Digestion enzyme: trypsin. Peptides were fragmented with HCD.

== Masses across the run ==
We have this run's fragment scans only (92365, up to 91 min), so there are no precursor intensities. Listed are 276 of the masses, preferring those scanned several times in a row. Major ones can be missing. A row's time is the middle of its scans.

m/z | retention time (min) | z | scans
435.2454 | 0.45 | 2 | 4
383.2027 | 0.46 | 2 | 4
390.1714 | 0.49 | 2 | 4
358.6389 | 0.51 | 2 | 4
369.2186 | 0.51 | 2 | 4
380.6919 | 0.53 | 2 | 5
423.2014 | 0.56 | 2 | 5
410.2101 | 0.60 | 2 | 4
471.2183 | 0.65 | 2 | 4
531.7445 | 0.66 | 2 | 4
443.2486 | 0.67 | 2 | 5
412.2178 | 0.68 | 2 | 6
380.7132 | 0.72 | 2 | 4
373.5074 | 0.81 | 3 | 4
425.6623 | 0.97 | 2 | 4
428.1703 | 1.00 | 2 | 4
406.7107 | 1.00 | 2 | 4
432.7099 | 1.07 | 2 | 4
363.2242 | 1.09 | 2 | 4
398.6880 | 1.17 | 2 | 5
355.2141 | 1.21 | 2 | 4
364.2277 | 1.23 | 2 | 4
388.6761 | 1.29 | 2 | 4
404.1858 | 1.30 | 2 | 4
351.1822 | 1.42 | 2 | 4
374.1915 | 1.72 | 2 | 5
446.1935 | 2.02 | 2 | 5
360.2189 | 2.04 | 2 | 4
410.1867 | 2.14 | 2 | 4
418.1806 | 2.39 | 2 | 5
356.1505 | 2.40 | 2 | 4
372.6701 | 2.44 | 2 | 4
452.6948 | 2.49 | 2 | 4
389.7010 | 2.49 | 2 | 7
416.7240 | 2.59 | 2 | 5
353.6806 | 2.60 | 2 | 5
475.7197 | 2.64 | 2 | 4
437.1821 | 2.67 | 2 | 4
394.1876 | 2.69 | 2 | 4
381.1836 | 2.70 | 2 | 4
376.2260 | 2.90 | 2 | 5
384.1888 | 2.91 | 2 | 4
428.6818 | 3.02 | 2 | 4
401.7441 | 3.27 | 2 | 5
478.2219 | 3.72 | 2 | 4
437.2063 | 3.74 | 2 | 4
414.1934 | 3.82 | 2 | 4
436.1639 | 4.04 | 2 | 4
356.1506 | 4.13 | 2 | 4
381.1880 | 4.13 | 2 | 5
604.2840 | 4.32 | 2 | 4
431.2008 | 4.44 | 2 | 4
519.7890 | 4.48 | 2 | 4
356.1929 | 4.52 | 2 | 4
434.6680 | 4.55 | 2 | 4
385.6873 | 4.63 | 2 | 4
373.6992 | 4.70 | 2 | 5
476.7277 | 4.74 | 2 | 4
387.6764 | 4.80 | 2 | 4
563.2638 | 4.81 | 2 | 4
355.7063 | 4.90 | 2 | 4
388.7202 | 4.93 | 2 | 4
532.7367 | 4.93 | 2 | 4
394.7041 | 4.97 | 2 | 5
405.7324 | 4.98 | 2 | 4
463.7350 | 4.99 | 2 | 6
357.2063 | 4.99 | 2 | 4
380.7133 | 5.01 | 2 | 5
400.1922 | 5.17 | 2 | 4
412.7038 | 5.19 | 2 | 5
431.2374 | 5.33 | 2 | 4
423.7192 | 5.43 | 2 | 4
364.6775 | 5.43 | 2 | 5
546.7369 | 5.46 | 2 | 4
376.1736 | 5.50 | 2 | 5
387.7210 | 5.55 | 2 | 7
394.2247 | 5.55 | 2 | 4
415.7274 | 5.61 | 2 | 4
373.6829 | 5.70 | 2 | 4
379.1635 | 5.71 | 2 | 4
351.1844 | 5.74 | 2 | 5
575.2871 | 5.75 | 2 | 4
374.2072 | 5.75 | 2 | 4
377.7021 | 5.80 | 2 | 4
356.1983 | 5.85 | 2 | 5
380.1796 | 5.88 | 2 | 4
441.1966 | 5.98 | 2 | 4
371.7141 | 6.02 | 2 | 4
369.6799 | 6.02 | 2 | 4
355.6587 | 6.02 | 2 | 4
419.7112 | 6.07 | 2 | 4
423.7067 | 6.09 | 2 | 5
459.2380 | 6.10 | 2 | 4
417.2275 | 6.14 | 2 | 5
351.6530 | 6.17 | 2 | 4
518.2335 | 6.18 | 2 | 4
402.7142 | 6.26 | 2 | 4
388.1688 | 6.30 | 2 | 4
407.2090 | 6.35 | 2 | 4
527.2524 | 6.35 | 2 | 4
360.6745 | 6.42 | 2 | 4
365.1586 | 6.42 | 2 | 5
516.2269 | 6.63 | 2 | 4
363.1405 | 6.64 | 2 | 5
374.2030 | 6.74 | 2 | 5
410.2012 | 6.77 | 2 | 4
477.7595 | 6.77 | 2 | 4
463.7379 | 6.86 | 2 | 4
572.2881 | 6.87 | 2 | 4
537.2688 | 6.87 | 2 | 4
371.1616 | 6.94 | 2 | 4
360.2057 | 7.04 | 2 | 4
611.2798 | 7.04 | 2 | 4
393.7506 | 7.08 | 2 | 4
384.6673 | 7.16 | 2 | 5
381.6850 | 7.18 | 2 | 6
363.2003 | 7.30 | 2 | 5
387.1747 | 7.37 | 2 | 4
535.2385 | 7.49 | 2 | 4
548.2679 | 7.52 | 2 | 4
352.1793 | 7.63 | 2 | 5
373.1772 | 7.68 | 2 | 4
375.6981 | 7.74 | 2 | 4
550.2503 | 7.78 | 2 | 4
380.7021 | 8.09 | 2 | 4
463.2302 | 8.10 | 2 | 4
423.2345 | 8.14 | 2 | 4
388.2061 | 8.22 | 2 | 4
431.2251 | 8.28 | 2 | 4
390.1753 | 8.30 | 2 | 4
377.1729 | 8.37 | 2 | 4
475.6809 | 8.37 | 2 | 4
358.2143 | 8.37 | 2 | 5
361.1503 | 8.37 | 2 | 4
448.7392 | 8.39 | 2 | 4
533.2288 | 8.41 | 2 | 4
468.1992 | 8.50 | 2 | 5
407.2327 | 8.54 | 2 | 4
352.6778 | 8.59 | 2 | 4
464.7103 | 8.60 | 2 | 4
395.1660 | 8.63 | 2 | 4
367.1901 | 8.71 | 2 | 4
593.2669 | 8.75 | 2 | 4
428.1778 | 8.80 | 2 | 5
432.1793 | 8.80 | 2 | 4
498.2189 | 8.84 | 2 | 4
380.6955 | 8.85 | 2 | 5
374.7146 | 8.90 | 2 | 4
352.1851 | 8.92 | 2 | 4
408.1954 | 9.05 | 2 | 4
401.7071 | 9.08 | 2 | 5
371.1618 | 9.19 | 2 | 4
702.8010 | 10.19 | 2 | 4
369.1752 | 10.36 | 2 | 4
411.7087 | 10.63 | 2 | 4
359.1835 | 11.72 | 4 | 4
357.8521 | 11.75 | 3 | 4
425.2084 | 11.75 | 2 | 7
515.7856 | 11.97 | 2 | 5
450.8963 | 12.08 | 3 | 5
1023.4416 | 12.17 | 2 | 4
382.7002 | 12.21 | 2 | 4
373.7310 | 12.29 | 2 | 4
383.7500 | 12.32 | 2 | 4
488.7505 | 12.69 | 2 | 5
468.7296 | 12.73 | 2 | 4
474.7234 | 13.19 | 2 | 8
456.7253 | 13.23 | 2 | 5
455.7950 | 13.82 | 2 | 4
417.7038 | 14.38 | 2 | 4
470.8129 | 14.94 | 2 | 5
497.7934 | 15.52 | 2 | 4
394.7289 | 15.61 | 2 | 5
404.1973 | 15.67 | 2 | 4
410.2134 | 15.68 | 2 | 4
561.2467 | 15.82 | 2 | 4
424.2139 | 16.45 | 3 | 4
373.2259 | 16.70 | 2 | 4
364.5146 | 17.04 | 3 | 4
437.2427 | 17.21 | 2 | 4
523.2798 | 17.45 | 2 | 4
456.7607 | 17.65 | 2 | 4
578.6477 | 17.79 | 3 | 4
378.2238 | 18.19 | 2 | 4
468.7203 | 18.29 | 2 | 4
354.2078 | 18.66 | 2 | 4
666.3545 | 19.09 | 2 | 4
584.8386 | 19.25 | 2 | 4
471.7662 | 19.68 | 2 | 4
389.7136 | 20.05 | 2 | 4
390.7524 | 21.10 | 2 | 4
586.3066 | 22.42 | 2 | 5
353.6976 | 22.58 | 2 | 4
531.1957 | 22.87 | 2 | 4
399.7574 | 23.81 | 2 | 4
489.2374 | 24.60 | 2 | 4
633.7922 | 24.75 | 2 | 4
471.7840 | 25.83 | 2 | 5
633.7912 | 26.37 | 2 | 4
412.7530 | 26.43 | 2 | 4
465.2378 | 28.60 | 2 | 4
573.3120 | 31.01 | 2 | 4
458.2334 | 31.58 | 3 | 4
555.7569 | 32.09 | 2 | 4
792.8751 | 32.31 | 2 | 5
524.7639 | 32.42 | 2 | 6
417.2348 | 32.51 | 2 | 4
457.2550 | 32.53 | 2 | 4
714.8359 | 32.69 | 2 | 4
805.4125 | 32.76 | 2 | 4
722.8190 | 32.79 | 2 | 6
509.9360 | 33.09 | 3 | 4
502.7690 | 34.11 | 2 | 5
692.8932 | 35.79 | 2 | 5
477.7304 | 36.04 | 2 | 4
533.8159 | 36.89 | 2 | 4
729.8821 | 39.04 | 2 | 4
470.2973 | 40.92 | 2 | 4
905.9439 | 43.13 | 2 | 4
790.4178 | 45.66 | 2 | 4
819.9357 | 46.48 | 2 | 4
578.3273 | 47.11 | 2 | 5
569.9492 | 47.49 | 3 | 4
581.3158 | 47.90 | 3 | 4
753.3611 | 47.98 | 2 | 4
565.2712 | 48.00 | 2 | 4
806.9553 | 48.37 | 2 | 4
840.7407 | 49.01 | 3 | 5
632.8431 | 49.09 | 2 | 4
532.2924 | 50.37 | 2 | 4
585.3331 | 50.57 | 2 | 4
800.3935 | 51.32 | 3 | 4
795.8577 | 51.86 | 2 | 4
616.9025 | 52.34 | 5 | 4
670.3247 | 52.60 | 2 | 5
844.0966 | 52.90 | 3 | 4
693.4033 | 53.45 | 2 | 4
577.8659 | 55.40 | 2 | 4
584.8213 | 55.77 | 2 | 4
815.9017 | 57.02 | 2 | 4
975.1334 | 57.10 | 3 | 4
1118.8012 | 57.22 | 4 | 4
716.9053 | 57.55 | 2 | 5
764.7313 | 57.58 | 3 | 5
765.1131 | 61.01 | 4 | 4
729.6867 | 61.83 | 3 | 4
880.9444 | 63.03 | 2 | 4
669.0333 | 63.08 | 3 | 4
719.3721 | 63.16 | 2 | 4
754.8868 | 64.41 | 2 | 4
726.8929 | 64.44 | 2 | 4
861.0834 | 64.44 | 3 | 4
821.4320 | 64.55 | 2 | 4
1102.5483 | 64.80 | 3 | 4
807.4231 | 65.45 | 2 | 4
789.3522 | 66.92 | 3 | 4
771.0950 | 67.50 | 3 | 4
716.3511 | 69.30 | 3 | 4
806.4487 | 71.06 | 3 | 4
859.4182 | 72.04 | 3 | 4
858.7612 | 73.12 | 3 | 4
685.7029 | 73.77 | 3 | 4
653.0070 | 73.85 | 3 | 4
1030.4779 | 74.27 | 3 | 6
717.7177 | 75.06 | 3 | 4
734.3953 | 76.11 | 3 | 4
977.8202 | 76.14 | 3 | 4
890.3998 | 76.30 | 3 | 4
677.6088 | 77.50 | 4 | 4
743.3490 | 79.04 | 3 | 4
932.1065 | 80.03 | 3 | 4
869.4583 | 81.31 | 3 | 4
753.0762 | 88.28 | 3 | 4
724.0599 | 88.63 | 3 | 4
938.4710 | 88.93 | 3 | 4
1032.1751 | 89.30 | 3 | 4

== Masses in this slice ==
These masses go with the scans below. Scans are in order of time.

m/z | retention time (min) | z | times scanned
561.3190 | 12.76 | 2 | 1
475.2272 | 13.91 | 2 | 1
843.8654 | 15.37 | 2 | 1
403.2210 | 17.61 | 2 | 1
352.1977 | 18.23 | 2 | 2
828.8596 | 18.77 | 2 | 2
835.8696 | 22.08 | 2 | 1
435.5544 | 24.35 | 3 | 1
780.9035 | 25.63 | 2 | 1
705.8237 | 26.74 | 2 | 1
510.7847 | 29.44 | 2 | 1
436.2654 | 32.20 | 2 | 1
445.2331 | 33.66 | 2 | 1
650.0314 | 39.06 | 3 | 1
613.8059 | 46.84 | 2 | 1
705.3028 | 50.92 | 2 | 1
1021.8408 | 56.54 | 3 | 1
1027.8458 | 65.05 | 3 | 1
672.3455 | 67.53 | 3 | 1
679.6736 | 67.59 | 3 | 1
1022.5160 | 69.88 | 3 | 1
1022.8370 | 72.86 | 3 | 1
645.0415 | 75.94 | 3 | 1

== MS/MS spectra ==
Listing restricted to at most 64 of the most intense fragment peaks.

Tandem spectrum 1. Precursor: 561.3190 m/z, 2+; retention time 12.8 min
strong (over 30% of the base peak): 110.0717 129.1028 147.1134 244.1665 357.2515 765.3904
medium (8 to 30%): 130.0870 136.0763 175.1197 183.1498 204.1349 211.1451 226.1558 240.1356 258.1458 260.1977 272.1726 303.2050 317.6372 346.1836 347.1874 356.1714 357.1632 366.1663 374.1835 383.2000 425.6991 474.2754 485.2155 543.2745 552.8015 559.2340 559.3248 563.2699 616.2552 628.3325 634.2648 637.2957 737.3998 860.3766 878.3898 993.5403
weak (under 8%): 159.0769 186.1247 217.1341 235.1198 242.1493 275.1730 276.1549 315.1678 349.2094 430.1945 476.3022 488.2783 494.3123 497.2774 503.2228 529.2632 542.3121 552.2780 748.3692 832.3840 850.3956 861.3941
Interpreted peaks:
immonium H	110.0717
y1-18	129.1028
y1-17	130.0870
y1	147.1134
b2	186.1247
y2	260.1977
b3	315.1678
y3	357.2515
b7^2	383.2000
b4	430.1945
y4-18	476.3022
y4	494.3123
y9^2	497.2774
b5	529.2632
b6	628.3325
a7	737.3998
b7-17	748.3692
b7	765.3904
y9	993.5403
Matches:
- KGEDVVHPLK, probability 99%

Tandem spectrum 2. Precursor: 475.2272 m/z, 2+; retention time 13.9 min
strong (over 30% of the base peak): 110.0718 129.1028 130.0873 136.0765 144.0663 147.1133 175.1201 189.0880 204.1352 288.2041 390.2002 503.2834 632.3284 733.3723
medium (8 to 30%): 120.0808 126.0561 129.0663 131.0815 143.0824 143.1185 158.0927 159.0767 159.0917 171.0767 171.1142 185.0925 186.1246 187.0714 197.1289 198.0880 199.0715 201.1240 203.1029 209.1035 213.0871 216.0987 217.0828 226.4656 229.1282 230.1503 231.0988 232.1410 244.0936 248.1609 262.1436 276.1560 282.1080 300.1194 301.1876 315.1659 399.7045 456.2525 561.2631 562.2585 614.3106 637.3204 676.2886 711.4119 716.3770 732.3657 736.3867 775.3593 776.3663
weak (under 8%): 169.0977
Interpreted peaks:
y1-18	129.1028
y1-17	130.0873
y1	147.1133
y2-18	186.1246
a2	189.0880
b2-18	199.0715
y2	204.1352
b2	217.0828
internal-GEG	244.0936
b3-18	300.1194
y3-18	315.1659
y4	390.2002
y5	503.2834
y6-18	614.3106
y6	632.3284
y7	733.3723
Matches:
- DTTEIGEGK, probability 99%

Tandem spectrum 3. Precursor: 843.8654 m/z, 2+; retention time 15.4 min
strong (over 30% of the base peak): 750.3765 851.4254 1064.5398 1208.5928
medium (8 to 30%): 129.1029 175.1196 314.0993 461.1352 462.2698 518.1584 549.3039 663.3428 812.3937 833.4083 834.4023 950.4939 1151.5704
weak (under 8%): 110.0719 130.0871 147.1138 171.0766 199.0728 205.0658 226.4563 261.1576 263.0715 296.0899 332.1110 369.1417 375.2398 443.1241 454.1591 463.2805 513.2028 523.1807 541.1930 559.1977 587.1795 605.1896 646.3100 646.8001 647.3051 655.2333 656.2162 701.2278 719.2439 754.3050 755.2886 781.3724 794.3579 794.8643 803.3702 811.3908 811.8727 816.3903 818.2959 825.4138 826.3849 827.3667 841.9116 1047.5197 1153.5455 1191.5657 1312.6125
Interpreted peaks:
b2-18	199.0728
internal-M(+15.99)G	205.0658
internal-DM(+15.99)	263.0715
b3-18	314.0993
b3	332.1110
y3	375.2398
b4-18	461.1352
y4	462.2698
b5-18	518.1584
y5	549.3039
b6-18	605.1896
y6	663.3428
y7	750.3765
parent-64^2	811.8727
b8-18	818.2959
y8-18	833.4083
y8-17	834.4023
y8	851.4254
y9	950.4939
y10-17	1047.5197
y10	1064.5398
y11	1151.5704
y12-17	1191.5657
y12	1208.5928
Matches:
- ESDM(+15.99)GSNVTSNSSSVR(+14.02), probability 25%

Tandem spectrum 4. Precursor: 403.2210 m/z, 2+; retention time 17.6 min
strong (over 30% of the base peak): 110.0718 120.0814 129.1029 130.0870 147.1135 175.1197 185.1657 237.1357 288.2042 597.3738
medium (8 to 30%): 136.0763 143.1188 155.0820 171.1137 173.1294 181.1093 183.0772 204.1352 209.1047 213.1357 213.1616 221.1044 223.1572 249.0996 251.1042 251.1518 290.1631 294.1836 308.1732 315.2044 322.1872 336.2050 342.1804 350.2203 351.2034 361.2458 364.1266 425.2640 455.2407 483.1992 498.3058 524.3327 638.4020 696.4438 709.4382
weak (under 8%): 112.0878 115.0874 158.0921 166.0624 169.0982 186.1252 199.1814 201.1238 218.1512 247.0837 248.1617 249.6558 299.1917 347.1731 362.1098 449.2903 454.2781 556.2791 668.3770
Interpreted peaks:
immonium H	110.0718
immonium F	120.0814
y1-18	129.1029
y1-17	130.0870
y1	147.1135
a2	181.1093
y2-18	186.1252
y2	204.1352
b2	209.1047
b3-18	290.1631
b3	308.1732
y3	351.2034
b4	455.2407
y6	668.3770
Matches:
- HAVFFGK, probability 99%

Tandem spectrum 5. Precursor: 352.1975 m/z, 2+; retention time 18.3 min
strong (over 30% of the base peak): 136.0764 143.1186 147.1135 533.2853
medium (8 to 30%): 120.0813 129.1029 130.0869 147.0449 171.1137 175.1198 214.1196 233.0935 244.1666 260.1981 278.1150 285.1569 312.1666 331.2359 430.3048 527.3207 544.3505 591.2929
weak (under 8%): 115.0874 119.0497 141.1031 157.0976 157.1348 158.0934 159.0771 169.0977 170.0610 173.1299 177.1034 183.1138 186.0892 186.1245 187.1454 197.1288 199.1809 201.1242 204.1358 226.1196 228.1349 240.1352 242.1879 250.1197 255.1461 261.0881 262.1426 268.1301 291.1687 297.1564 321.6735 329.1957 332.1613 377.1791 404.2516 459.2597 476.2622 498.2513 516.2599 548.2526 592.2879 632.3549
Interpreted peaks:
immonium F	120.0813
a2	143.1186
y1-17	158.0934
b2	171.1137
y1	175.1198
b3	228.1349
y2-17	255.1461
y3-17	312.1666
y3	329.1957
y4	476.2622
y5-17	516.2599
y5	533.2853
y6	632.3549
Matches:
- AVGFGPR, probability 95%

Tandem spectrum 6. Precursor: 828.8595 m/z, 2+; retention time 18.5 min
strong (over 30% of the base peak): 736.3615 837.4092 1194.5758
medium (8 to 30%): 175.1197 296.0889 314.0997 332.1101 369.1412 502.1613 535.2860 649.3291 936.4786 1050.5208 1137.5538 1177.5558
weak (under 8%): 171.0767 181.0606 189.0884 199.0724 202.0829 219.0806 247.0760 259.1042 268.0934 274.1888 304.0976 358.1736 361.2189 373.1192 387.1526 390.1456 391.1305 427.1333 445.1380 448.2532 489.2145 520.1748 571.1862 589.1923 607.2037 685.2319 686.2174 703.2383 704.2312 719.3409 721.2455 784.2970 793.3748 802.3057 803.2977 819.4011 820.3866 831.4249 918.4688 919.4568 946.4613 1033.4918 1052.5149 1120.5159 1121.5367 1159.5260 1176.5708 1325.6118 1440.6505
Interpreted peaks:
y1	175.1197
a2	189.0884
b2-18	199.0724
internal-SN	202.0829
internal-DM-28	219.0806
internal-DM	247.0760
internal-GSN	259.1042
y2	274.1888
internal-DMG	304.0976
b3-18	314.0997
b3	332.1101
internal-GSNV	358.1736
y3	361.2189
internal-MGSN	390.1456
internal-SDMG	391.1305
b4-18	445.1380
y4	448.2532
b5-18	502.1613
b5	520.1748
y5	535.2860
b6-18	589.1923
b6	607.2037
y6	649.3291
b7-18	703.2383
y7-17	719.3409
b7	721.2455
y7	736.3615
b8-18	802.3057
b8-17	803.2977
y8-18	819.4011
y8-17	820.3866
y8	837.4092
y9-18	918.4688
y9-17	919.4568
y9	936.4786
y10-17	1033.4918
y10	1050.5208
y11	1137.5538
y12-18	1176.5708
y12-17	1177.5558
y12	1194.5758
y13	1325.6118
y14	1440.6505
Matches:
- ESDMGSNVTSNSSSVR, probability 99%

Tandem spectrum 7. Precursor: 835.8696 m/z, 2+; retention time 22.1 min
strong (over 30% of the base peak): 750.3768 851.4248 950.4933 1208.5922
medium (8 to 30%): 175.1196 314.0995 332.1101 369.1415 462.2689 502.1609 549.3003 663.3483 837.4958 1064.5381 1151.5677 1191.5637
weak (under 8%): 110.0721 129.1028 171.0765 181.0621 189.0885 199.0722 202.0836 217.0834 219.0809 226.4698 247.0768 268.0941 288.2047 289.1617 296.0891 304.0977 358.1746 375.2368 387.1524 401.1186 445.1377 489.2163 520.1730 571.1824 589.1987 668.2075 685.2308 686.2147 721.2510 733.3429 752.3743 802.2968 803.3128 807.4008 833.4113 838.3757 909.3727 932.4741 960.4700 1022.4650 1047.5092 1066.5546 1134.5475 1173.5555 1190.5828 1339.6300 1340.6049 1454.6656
Interpreted peaks:
a2	189.0885
b2-18	199.0722
internal-SN	202.0836
b2	217.0834
internal-DM-28	219.0809
internal-DM	247.0768
y2	288.2047
internal-DMG	304.0977
b3-18	314.0995
b3	332.1101
internal-GSNV	358.1746
y3	375.2368
b4-18	445.1377
y4	462.2689
b5-18	502.1609
b5	520.1730
y5	549.3003
b6-18	589.1987
y6	663.3483
b7	721.2510
y7	750.3768
y8-18	833.4113
y8	851.4248
y9	950.4933
y10-17	1047.5092
y10	1064.5381
y11-17	1134.5475
y11	1151.5677
y12-18	1190.5828
y12-17	1191.5637
y12	1208.5922
y13	1339.6300
y14	1454.6656
Matches:
- ESDMGSNVTSNSSSVR(+14.02), probability 40%

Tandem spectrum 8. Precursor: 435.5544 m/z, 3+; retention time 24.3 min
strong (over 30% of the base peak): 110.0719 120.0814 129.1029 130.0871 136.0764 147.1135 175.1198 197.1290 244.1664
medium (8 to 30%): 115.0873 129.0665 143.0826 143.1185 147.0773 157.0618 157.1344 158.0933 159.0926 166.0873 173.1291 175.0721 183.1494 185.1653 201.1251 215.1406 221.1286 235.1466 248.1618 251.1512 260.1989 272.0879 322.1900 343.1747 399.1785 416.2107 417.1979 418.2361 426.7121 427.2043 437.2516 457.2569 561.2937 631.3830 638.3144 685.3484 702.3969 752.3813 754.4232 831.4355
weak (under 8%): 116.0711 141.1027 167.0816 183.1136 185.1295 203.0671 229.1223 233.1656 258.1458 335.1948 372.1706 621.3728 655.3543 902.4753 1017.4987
Interpreted peaks:
immonium H	110.0719
immonium F	120.0814
y1-18	129.1029
y1-17	130.0871
y1	147.1135
a2	173.1291
b2-18	183.1136
b2	201.1251
y2	260.1989
internal-SHF	372.1706
y6	702.3969
y7	831.4355
y8	902.4753
y9	1017.4987
Matches:
- ISSDAEASHFLK, probability 99%

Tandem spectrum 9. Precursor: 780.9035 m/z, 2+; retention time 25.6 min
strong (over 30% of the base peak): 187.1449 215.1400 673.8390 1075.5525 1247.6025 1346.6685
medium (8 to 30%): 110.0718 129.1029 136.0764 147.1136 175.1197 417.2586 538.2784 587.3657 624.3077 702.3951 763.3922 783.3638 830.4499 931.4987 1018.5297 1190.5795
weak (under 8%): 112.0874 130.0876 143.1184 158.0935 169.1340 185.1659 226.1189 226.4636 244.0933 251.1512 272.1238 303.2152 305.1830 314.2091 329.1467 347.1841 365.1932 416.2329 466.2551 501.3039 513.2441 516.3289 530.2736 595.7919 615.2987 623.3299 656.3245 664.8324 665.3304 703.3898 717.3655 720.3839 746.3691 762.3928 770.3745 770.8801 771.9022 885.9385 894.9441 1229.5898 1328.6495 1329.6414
Interpreted peaks:
immonium R-17	112.0874
y1-17	158.0935
y1	175.1197
a2	187.1449
b2	215.1400
internal-QD	244.0933
internal-VGD	272.1238
y2	303.2152
b3	314.2091
internal-VGDG	329.1467
y3	417.2586
y8^2	466.2551
y4	516.3289
y10^2	538.2784
y5	587.3657
y11^2	595.7919
y12-18^2	615.2987
y12^2	624.3077
y13-18^2	664.8324
y13-17^2	665.3304
y13^2	673.8390
y6	702.3951
parent-18^2	771.9022
y7	830.4499
y8	931.4987
y9	1018.5297
y10	1075.5525
y11	1190.5795
y12-18	1229.5898
y12	1247.6025
y13-18	1328.6495
y13-17	1329.6414
y13	1346.6685
Matches:
- TIVGDGSTQDAVNKR, probability 99%

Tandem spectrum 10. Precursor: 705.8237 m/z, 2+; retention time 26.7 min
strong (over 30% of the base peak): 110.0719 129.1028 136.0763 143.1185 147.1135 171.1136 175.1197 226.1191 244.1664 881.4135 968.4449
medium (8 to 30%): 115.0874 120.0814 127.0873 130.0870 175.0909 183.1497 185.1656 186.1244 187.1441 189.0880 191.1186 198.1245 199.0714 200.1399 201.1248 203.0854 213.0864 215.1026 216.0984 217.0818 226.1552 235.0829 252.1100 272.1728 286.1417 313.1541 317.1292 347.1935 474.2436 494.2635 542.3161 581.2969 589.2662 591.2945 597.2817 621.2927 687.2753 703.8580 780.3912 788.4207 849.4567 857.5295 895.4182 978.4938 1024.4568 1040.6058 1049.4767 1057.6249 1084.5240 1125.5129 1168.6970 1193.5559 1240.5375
Interpreted peaks:
immonium F	120.0814
y1-18	129.1028
y1-17	130.0870
a2	143.1185
y1	147.1135
b2	171.1136
b3	286.1417
y3	347.1935
y4	494.2635
y5	581.2969
y7	780.3912
y8	895.4182
y9	1024.4568
y10	1125.5129
y11	1240.5375
Matches:
- AVDTEDAQSFAEK, probability 99%

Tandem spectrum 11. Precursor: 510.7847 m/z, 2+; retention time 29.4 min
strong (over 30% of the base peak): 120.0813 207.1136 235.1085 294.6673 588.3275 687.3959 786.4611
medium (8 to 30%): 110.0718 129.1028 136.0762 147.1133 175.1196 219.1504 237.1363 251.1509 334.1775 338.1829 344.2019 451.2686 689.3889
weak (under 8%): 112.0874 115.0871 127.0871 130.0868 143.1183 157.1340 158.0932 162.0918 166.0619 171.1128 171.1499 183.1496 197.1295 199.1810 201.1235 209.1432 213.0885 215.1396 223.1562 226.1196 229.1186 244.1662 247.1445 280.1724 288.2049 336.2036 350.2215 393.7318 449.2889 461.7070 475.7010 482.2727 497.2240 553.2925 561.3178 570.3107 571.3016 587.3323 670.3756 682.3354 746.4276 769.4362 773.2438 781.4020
Interpreted peaks:
immonium H	110.0718
immonium R-17	112.0874
immonium F	120.0813
immonium Y	136.0762
y1-17	158.0932
y1	175.1196
a2	207.1136
internal-FV-28	219.1504
internal-HL-28	223.1562
b2	235.1085
internal-VH	237.1363
internal-FV	247.1445
internal-HL	251.1509
y4^2	294.6673
b3	334.1775
internal-VVH	336.2036
y2	338.1829
y5^2	344.2019
internal-VHL	350.2215
y6^2	393.7318
internal-VVHL	449.2889
y3	451.2686
b5	570.3107
y4-17	571.3016
y4	588.3275
y5-17	670.3756
y5	687.3959
y6-17	769.4362
y6	786.4611
Matches:
- SFVVHLYR, probability 99%

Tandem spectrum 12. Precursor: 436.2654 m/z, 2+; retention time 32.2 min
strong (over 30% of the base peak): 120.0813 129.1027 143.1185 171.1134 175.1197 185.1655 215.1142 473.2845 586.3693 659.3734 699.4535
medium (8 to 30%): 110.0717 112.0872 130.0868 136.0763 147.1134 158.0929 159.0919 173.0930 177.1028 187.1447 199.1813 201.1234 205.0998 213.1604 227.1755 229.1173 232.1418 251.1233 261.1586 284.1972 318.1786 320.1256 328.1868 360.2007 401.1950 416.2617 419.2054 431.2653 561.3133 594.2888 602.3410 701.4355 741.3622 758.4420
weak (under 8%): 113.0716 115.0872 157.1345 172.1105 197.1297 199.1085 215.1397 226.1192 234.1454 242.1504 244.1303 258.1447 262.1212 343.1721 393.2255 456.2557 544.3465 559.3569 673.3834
Interpreted peaks:
y1-18	129.1027
y1-17	130.0868
y1	147.1134
a2	185.1655
b2	213.1604
y2-17	244.1303
y2	261.1586
y3	318.1786
b3	328.1868
y4	431.2653
y5	544.3465
y6	659.3734
y7	758.4420
Matches:
- IVDLIGNK, probability 50%
- IVDIIGNK, probability 50%
I/L variants: identical fragment masses.

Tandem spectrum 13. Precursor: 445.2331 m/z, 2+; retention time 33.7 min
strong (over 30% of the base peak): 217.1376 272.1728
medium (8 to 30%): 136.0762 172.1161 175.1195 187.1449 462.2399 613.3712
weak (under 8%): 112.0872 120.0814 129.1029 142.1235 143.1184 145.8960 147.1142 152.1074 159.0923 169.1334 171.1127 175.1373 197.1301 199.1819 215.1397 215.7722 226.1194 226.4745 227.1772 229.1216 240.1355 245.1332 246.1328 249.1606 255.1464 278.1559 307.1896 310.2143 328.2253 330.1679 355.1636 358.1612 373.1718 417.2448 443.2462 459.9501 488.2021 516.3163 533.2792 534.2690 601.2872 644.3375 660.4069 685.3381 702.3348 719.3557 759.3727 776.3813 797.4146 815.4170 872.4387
Interpreted peaks:
y1-18	129.1029
a2	143.1184
y1	147.1142
immonium W	159.0923
b2	171.1127
y2	278.1559
y4	462.2399
y5	533.2792
y6-17	702.3348
y6	719.3557
y7	776.3813
Matches:
- LGWAPSMK, probability 90%

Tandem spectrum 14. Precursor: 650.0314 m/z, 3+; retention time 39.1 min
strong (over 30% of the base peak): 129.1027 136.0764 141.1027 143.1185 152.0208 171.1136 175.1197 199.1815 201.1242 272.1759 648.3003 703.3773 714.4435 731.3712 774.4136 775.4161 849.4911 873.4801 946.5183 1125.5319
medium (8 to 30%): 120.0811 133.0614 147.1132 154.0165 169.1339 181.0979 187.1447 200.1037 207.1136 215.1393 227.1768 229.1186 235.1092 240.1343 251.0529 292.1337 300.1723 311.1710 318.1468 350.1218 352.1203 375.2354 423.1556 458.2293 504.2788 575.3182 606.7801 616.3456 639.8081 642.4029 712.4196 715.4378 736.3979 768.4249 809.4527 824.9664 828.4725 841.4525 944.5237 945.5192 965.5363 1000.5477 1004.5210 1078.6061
Interpreted peaks:
y1	175.1197
a2	272.1759
b2	300.1723
y13^2	768.4249
y14^2	824.9664
y7	828.4725
y8	965.5363
y9	1078.6061
Matches:
- LWITNEIIHNPTVNKR, probability 60%
- IWITNEIIHNPTVNKR, probability 25%
I/L variants: identical fragment masses.

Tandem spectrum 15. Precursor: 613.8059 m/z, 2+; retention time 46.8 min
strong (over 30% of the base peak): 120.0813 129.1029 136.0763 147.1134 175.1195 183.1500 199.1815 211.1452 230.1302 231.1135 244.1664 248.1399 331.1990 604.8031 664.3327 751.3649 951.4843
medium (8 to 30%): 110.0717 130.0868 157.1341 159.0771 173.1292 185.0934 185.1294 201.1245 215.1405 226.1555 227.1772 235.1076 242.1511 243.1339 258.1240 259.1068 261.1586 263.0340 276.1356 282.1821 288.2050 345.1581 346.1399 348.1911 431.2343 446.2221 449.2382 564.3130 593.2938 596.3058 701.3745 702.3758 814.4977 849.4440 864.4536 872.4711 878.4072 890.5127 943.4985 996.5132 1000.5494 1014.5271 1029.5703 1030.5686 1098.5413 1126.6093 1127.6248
Interpreted peaks:
immonium F	120.0813
y1-18	129.1029
y1-17	130.0868
y1	147.1134
internal-SA	159.0771
internal-SL-28	173.1292
internal-SP	185.0934
internal-SL	201.1245
y2-18	226.1555
internal-FS	235.1076
y2	244.1664
a2	248.1399
b2-18	258.1240
b2-17	259.1068
b2	276.1356
y3	331.1990
b3-18	345.1581
b3-17	346.1399
internal-FSL	348.1911
y4	446.2221
y5	593.2938
parent-18^2	604.8031
y6	664.3327
y7	751.3649
y8	864.4536
b8-18	878.4072
y9	951.4843
y10	1098.5413
Matches:
- QFSLSAFDSPK, probability 99%

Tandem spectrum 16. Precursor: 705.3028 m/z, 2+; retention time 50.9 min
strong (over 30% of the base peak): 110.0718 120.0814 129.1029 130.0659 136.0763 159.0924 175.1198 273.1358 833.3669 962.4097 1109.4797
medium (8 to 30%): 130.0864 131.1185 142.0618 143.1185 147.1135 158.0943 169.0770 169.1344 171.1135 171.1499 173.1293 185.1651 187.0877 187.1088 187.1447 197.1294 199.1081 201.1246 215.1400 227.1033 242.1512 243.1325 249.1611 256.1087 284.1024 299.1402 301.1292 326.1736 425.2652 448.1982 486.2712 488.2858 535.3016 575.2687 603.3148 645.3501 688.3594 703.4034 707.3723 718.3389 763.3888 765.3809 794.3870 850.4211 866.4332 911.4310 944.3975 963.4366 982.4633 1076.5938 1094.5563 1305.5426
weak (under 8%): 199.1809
Interpreted peaks:
immonium F	120.0814
y1-17	158.0943
immonium W	159.0924
y1	175.1198
internal-LE-28	215.1400
internal-LE	243.1325
a2	273.1358
b2-17	284.1024
b2	301.1292
b3	448.1982
y4	488.2858
y5	603.3148
y6	718.3389
y7	833.3669
y8-18	944.3975
y8	962.4097
y9	1109.4797
Matches:
- NWFEDDDALER, probability 99%

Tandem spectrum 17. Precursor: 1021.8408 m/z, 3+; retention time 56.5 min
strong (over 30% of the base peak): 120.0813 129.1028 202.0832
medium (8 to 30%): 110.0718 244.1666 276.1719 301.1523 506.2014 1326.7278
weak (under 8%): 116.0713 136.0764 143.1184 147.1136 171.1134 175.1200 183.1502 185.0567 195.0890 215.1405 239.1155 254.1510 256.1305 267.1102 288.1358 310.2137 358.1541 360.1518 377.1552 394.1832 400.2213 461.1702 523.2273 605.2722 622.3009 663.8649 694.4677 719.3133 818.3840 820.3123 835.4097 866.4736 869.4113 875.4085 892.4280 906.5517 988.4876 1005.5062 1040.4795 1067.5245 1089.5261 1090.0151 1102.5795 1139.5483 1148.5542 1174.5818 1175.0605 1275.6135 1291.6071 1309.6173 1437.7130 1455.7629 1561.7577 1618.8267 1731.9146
Interpreted peaks:
immonium H	110.0718
y1-18	129.1028
immonium Y	136.0764
y1	147.1136
b2-17	185.0567
b2	202.0832
b3	301.1523
internal-SSNA	360.1518
b4	400.2213
internal-VDDM	461.1702
y12^2	663.8649
y6	694.4677
y15^2	866.4736
y8	906.5517
y20^2	1102.5795
y12	1326.7278
y13	1455.7629
y14	1618.8267
y15	1731.9146
Matches:
- SNVVDDMVSSNAILYEPGEHPDHVVVIK, probability 90%

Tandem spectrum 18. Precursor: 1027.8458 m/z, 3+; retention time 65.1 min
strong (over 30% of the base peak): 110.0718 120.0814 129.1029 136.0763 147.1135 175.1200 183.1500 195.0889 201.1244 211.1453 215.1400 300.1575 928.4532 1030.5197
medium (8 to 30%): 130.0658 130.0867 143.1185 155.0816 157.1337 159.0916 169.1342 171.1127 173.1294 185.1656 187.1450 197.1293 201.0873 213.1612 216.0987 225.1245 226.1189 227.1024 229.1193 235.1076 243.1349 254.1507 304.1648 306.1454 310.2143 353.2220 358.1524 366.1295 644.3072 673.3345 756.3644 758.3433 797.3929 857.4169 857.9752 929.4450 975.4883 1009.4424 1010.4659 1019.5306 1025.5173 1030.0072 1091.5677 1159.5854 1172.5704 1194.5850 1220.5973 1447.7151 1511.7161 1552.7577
Interpreted peaks:
immonium H	110.0718
immonium Y	136.0763
y1	175.1200
b2	235.1076
internal-GIE	300.1575
y2	304.1648
b3	306.1454
internal-LVP	310.2143
y13^2	756.3644
y7	797.3929
y17^2	975.4883
y9	1025.5173
y13-64	1447.7151
y13	1511.7161
Matches:
- YAAISQDNGLVPIVEPEIM(+15.99)LDGEHGIER, probability 90%

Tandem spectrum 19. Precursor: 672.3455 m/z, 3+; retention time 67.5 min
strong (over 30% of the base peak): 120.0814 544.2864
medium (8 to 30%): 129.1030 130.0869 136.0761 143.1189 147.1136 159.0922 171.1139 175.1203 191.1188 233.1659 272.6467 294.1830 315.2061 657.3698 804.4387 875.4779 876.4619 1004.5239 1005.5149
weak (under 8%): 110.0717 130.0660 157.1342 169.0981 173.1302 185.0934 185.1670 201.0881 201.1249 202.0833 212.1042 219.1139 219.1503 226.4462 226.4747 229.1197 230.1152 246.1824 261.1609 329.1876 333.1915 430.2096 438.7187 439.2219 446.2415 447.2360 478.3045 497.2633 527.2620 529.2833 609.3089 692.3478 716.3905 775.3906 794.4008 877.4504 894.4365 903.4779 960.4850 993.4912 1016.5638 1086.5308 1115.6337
Interpreted peaks:
immonium F	120.0814
immonium Y	136.0761
internal-GL-28	143.1189
internal-GL	171.1139
internal-TV-28	173.1302
y1	175.1203
a2	191.1188
internal-EA	201.0881
internal-TV	201.1249
internal-PN	212.1042
b2	219.1139
internal-VE	229.1197
internal-FI-28	233.1659
internal-FI	261.1609
y5^2	272.6467
y6^2	329.1876
y3	333.1915
y4-17	430.2096
b5	446.2415
y4	447.2360
y5-17	527.2620
y5	544.2864
b6	609.3089
y6	657.3698
b7-18	692.3478
y7	804.4387
y8	875.4779
b9-18	894.4365
y9	1004.5239
Matches:
- FAGGLYTTTVEAFIPNTGR, probability 99%

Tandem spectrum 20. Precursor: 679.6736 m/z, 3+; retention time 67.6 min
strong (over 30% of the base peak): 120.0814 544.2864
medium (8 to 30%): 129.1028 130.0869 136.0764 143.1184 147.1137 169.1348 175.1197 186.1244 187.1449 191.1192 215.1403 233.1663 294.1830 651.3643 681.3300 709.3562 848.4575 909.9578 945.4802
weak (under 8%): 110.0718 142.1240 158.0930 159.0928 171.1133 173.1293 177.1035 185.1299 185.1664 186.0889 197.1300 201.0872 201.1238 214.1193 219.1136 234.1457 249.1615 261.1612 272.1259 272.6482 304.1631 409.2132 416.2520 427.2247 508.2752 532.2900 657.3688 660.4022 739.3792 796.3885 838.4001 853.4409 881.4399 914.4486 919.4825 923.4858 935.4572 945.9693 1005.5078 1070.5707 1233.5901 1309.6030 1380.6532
Interpreted peaks:
immonium F	120.0814
immonium Y	136.0764
internal-GL-28	143.1184
y1-17	158.0930
internal-GL	171.1133
internal-TV-28	173.1293
y1	175.1197
internal-AGG	186.0889
a2	191.1192
internal-TV	201.1238
b2	219.1136
internal-FI-28	233.1663
internal-FI	261.1612
y5^2	272.6482
y5	544.2864
y6	657.3688
y14^2	796.3885
y16^2	881.4399
y17^2	909.9578
y18^2	945.4802
b12	1233.5901
b13	1380.6532
Matches:
- FAGGLYTTTVEAFIPNTGR + a sodium ion in place of a proton (+21.982 Da) (site open), probability 40%

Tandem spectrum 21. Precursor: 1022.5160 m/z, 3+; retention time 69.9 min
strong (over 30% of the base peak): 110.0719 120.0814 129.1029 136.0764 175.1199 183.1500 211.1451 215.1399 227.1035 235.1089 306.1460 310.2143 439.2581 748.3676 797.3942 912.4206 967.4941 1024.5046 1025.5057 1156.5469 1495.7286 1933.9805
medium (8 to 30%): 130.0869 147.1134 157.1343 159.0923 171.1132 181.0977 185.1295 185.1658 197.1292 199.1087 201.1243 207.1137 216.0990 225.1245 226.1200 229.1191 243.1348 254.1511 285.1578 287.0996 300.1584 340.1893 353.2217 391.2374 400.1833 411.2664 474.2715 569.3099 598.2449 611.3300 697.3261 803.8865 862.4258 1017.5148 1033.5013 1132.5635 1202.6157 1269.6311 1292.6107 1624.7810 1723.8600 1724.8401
Against scan 18, this peptide measures about 15.99 Da lighter. Recurring here: that scan's b2, b3, y1, y7 and y9. Moved by the same mass, divided by the ion's charge: scan 18's y13 to 1495.7286, y13^2 to 748.3676, y17^2 to 967.4941.
Interpreted peaks:
immonium H	110.0719
immonium Y	136.0764
internal-AI-28	157.1343
internal-GL	171.1132
y1	175.1199
internal-PI-28	183.1500
internal-AI	185.1295
internal-VP	197.1292
internal-EP-28	199.1087
internal-IS	201.1243
a2	207.1137
internal-PI	211.1451
internal-EI-28	215.1399
internal-SQ	216.0990
internal-EI-18	225.1245
internal-EP	227.1035
internal-VE	229.1191
b2	235.1089
internal-EI	243.1348
internal-NGL	285.1578
internal-DNG	287.0996
internal-GIE	300.1584
b3	306.1460
internal-LVP	310.2143
internal-PEI	340.1893
internal-DNGL	400.1833
internal-PIVE	439.2581
y4	474.2715
y5	611.3300
y13^2	748.3676
y7	797.3942
y14-18^2	803.8865
y15^2	862.4258
y8	912.4206
y17^2	967.4941
y9	1025.5057
b10	1033.5013
b11	1132.5635
y10	1156.5469
y11	1269.6311
y13	1495.7286
y14	1624.7810
y17	1933.9805
Matches:
- YAAISQDNGLVPIVEPEIMLDGEHGIER, probability 99%

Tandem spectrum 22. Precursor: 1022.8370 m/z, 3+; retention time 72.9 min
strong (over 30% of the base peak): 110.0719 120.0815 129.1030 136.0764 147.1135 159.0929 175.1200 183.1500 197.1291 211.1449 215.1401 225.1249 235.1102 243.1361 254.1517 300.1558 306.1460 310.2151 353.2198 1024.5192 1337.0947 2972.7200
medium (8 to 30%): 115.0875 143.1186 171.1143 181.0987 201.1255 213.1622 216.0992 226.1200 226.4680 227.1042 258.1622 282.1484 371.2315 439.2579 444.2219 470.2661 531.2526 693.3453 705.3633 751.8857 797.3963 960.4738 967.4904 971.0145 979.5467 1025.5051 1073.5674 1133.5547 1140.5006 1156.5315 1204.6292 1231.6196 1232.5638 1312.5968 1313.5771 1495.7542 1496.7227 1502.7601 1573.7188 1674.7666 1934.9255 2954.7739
Relative to scan 21, the neutral mass is about 0.96 Da heavier. Recurring here: scan 21's b2, b3, y1, y7, y9, y10 and y17^2.
Interpreted peaks:
immonium H	110.0719
immonium Y	136.0764
y1	175.1200
b2	235.1102
b3	306.1460
y7	797.3963
y17^2	967.4904
y9	1025.5051
y19^2	1073.5674
b11	1133.5547
y10	1156.5315
Matches:
- YAAISQDN(+0.98)GLVPIVEPEIMLDGEHGIER, probability 85%
- YAAISQ(+0.98)DNGLVPIVEPEIMLDGEHGIER, probability 5%

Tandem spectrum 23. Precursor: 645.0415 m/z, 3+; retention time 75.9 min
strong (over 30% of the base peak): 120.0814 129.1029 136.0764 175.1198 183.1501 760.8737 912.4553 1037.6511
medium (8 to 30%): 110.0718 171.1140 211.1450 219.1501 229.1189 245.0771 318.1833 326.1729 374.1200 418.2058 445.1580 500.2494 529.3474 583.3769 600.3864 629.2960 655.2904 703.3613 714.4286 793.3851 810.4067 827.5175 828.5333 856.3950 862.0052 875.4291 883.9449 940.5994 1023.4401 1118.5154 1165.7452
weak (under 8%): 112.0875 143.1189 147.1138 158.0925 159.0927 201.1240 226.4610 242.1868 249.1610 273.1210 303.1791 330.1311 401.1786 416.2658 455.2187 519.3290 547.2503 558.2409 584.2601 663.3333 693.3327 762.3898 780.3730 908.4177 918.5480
Interpreted peaks:
immonium R-17	112.0875
y1-17	158.0925
y1	175.1198
a2	183.1501
b2	211.1450
y2	303.1791
b3	326.1729
internal-EEA	330.1311
internal-DEE	374.1200
y3	416.2658
internal-DEEA	445.1580
b4	455.2187
y9^2	519.3290
y4	529.3474
y10^2	583.3769
b5	584.2601
y5	600.3864
b6	655.2904
y6	714.4286
y7	827.5175
y8	940.5994
y9	1037.6511
y10	1165.7452
Matches:
- PLDEEALKPLLNALLQR, probability 99%

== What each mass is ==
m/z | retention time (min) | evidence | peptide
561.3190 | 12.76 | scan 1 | KGEDVVHPLK
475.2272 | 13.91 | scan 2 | DTTEIGEGK
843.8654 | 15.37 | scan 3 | ESDM(+15.99)GSNVTSNSSSVR(+14.02) (only a guess)
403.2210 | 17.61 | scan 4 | HAVFFGK
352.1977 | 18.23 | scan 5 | AVGFGPR
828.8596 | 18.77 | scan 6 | ESDMGSNVTSNSSSVR
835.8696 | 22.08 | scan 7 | ESDMGSNVTSNSSSVR(+14.02) (only a guess)
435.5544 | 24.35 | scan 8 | ISSDAEASHFLK
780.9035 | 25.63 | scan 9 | TIVGDGSTQDAVNKR
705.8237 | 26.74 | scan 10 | AVDTEDAQSFAEK
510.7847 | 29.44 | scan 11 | SFVVHLYR
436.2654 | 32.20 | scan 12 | IVDLIGNK (I or L uncertain)
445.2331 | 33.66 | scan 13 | LGWAPSMK
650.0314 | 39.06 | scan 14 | LWITNEIIHNPTVNKR (I or L uncertain)
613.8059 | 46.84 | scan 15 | QFSLSAFDSPK
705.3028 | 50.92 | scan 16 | NWFEDDDALER
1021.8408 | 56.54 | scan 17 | SNVVDDMVSSNAILYEPGEHPDHVVVIK
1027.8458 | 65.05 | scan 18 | YAAISQDNGLVPIVEPEIM(+15.99)LDGEHGIER
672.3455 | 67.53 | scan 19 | FAGGLYTTTVEAFIPNTGR
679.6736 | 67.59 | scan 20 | FAGGLYTTTVEAFIPNTGR, carrying a sodium ion in place of a proton (+21.982 Da) at an undetermined site (only a guess)
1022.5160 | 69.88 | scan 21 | YAAISQDNGLVPIVEPEIMLDGEHGIER
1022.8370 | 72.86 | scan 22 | YAAISQDN(+0.98)GLVPIVEPEIMLDGEHGIER
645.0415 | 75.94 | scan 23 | PLDEEALKPLLNALLQR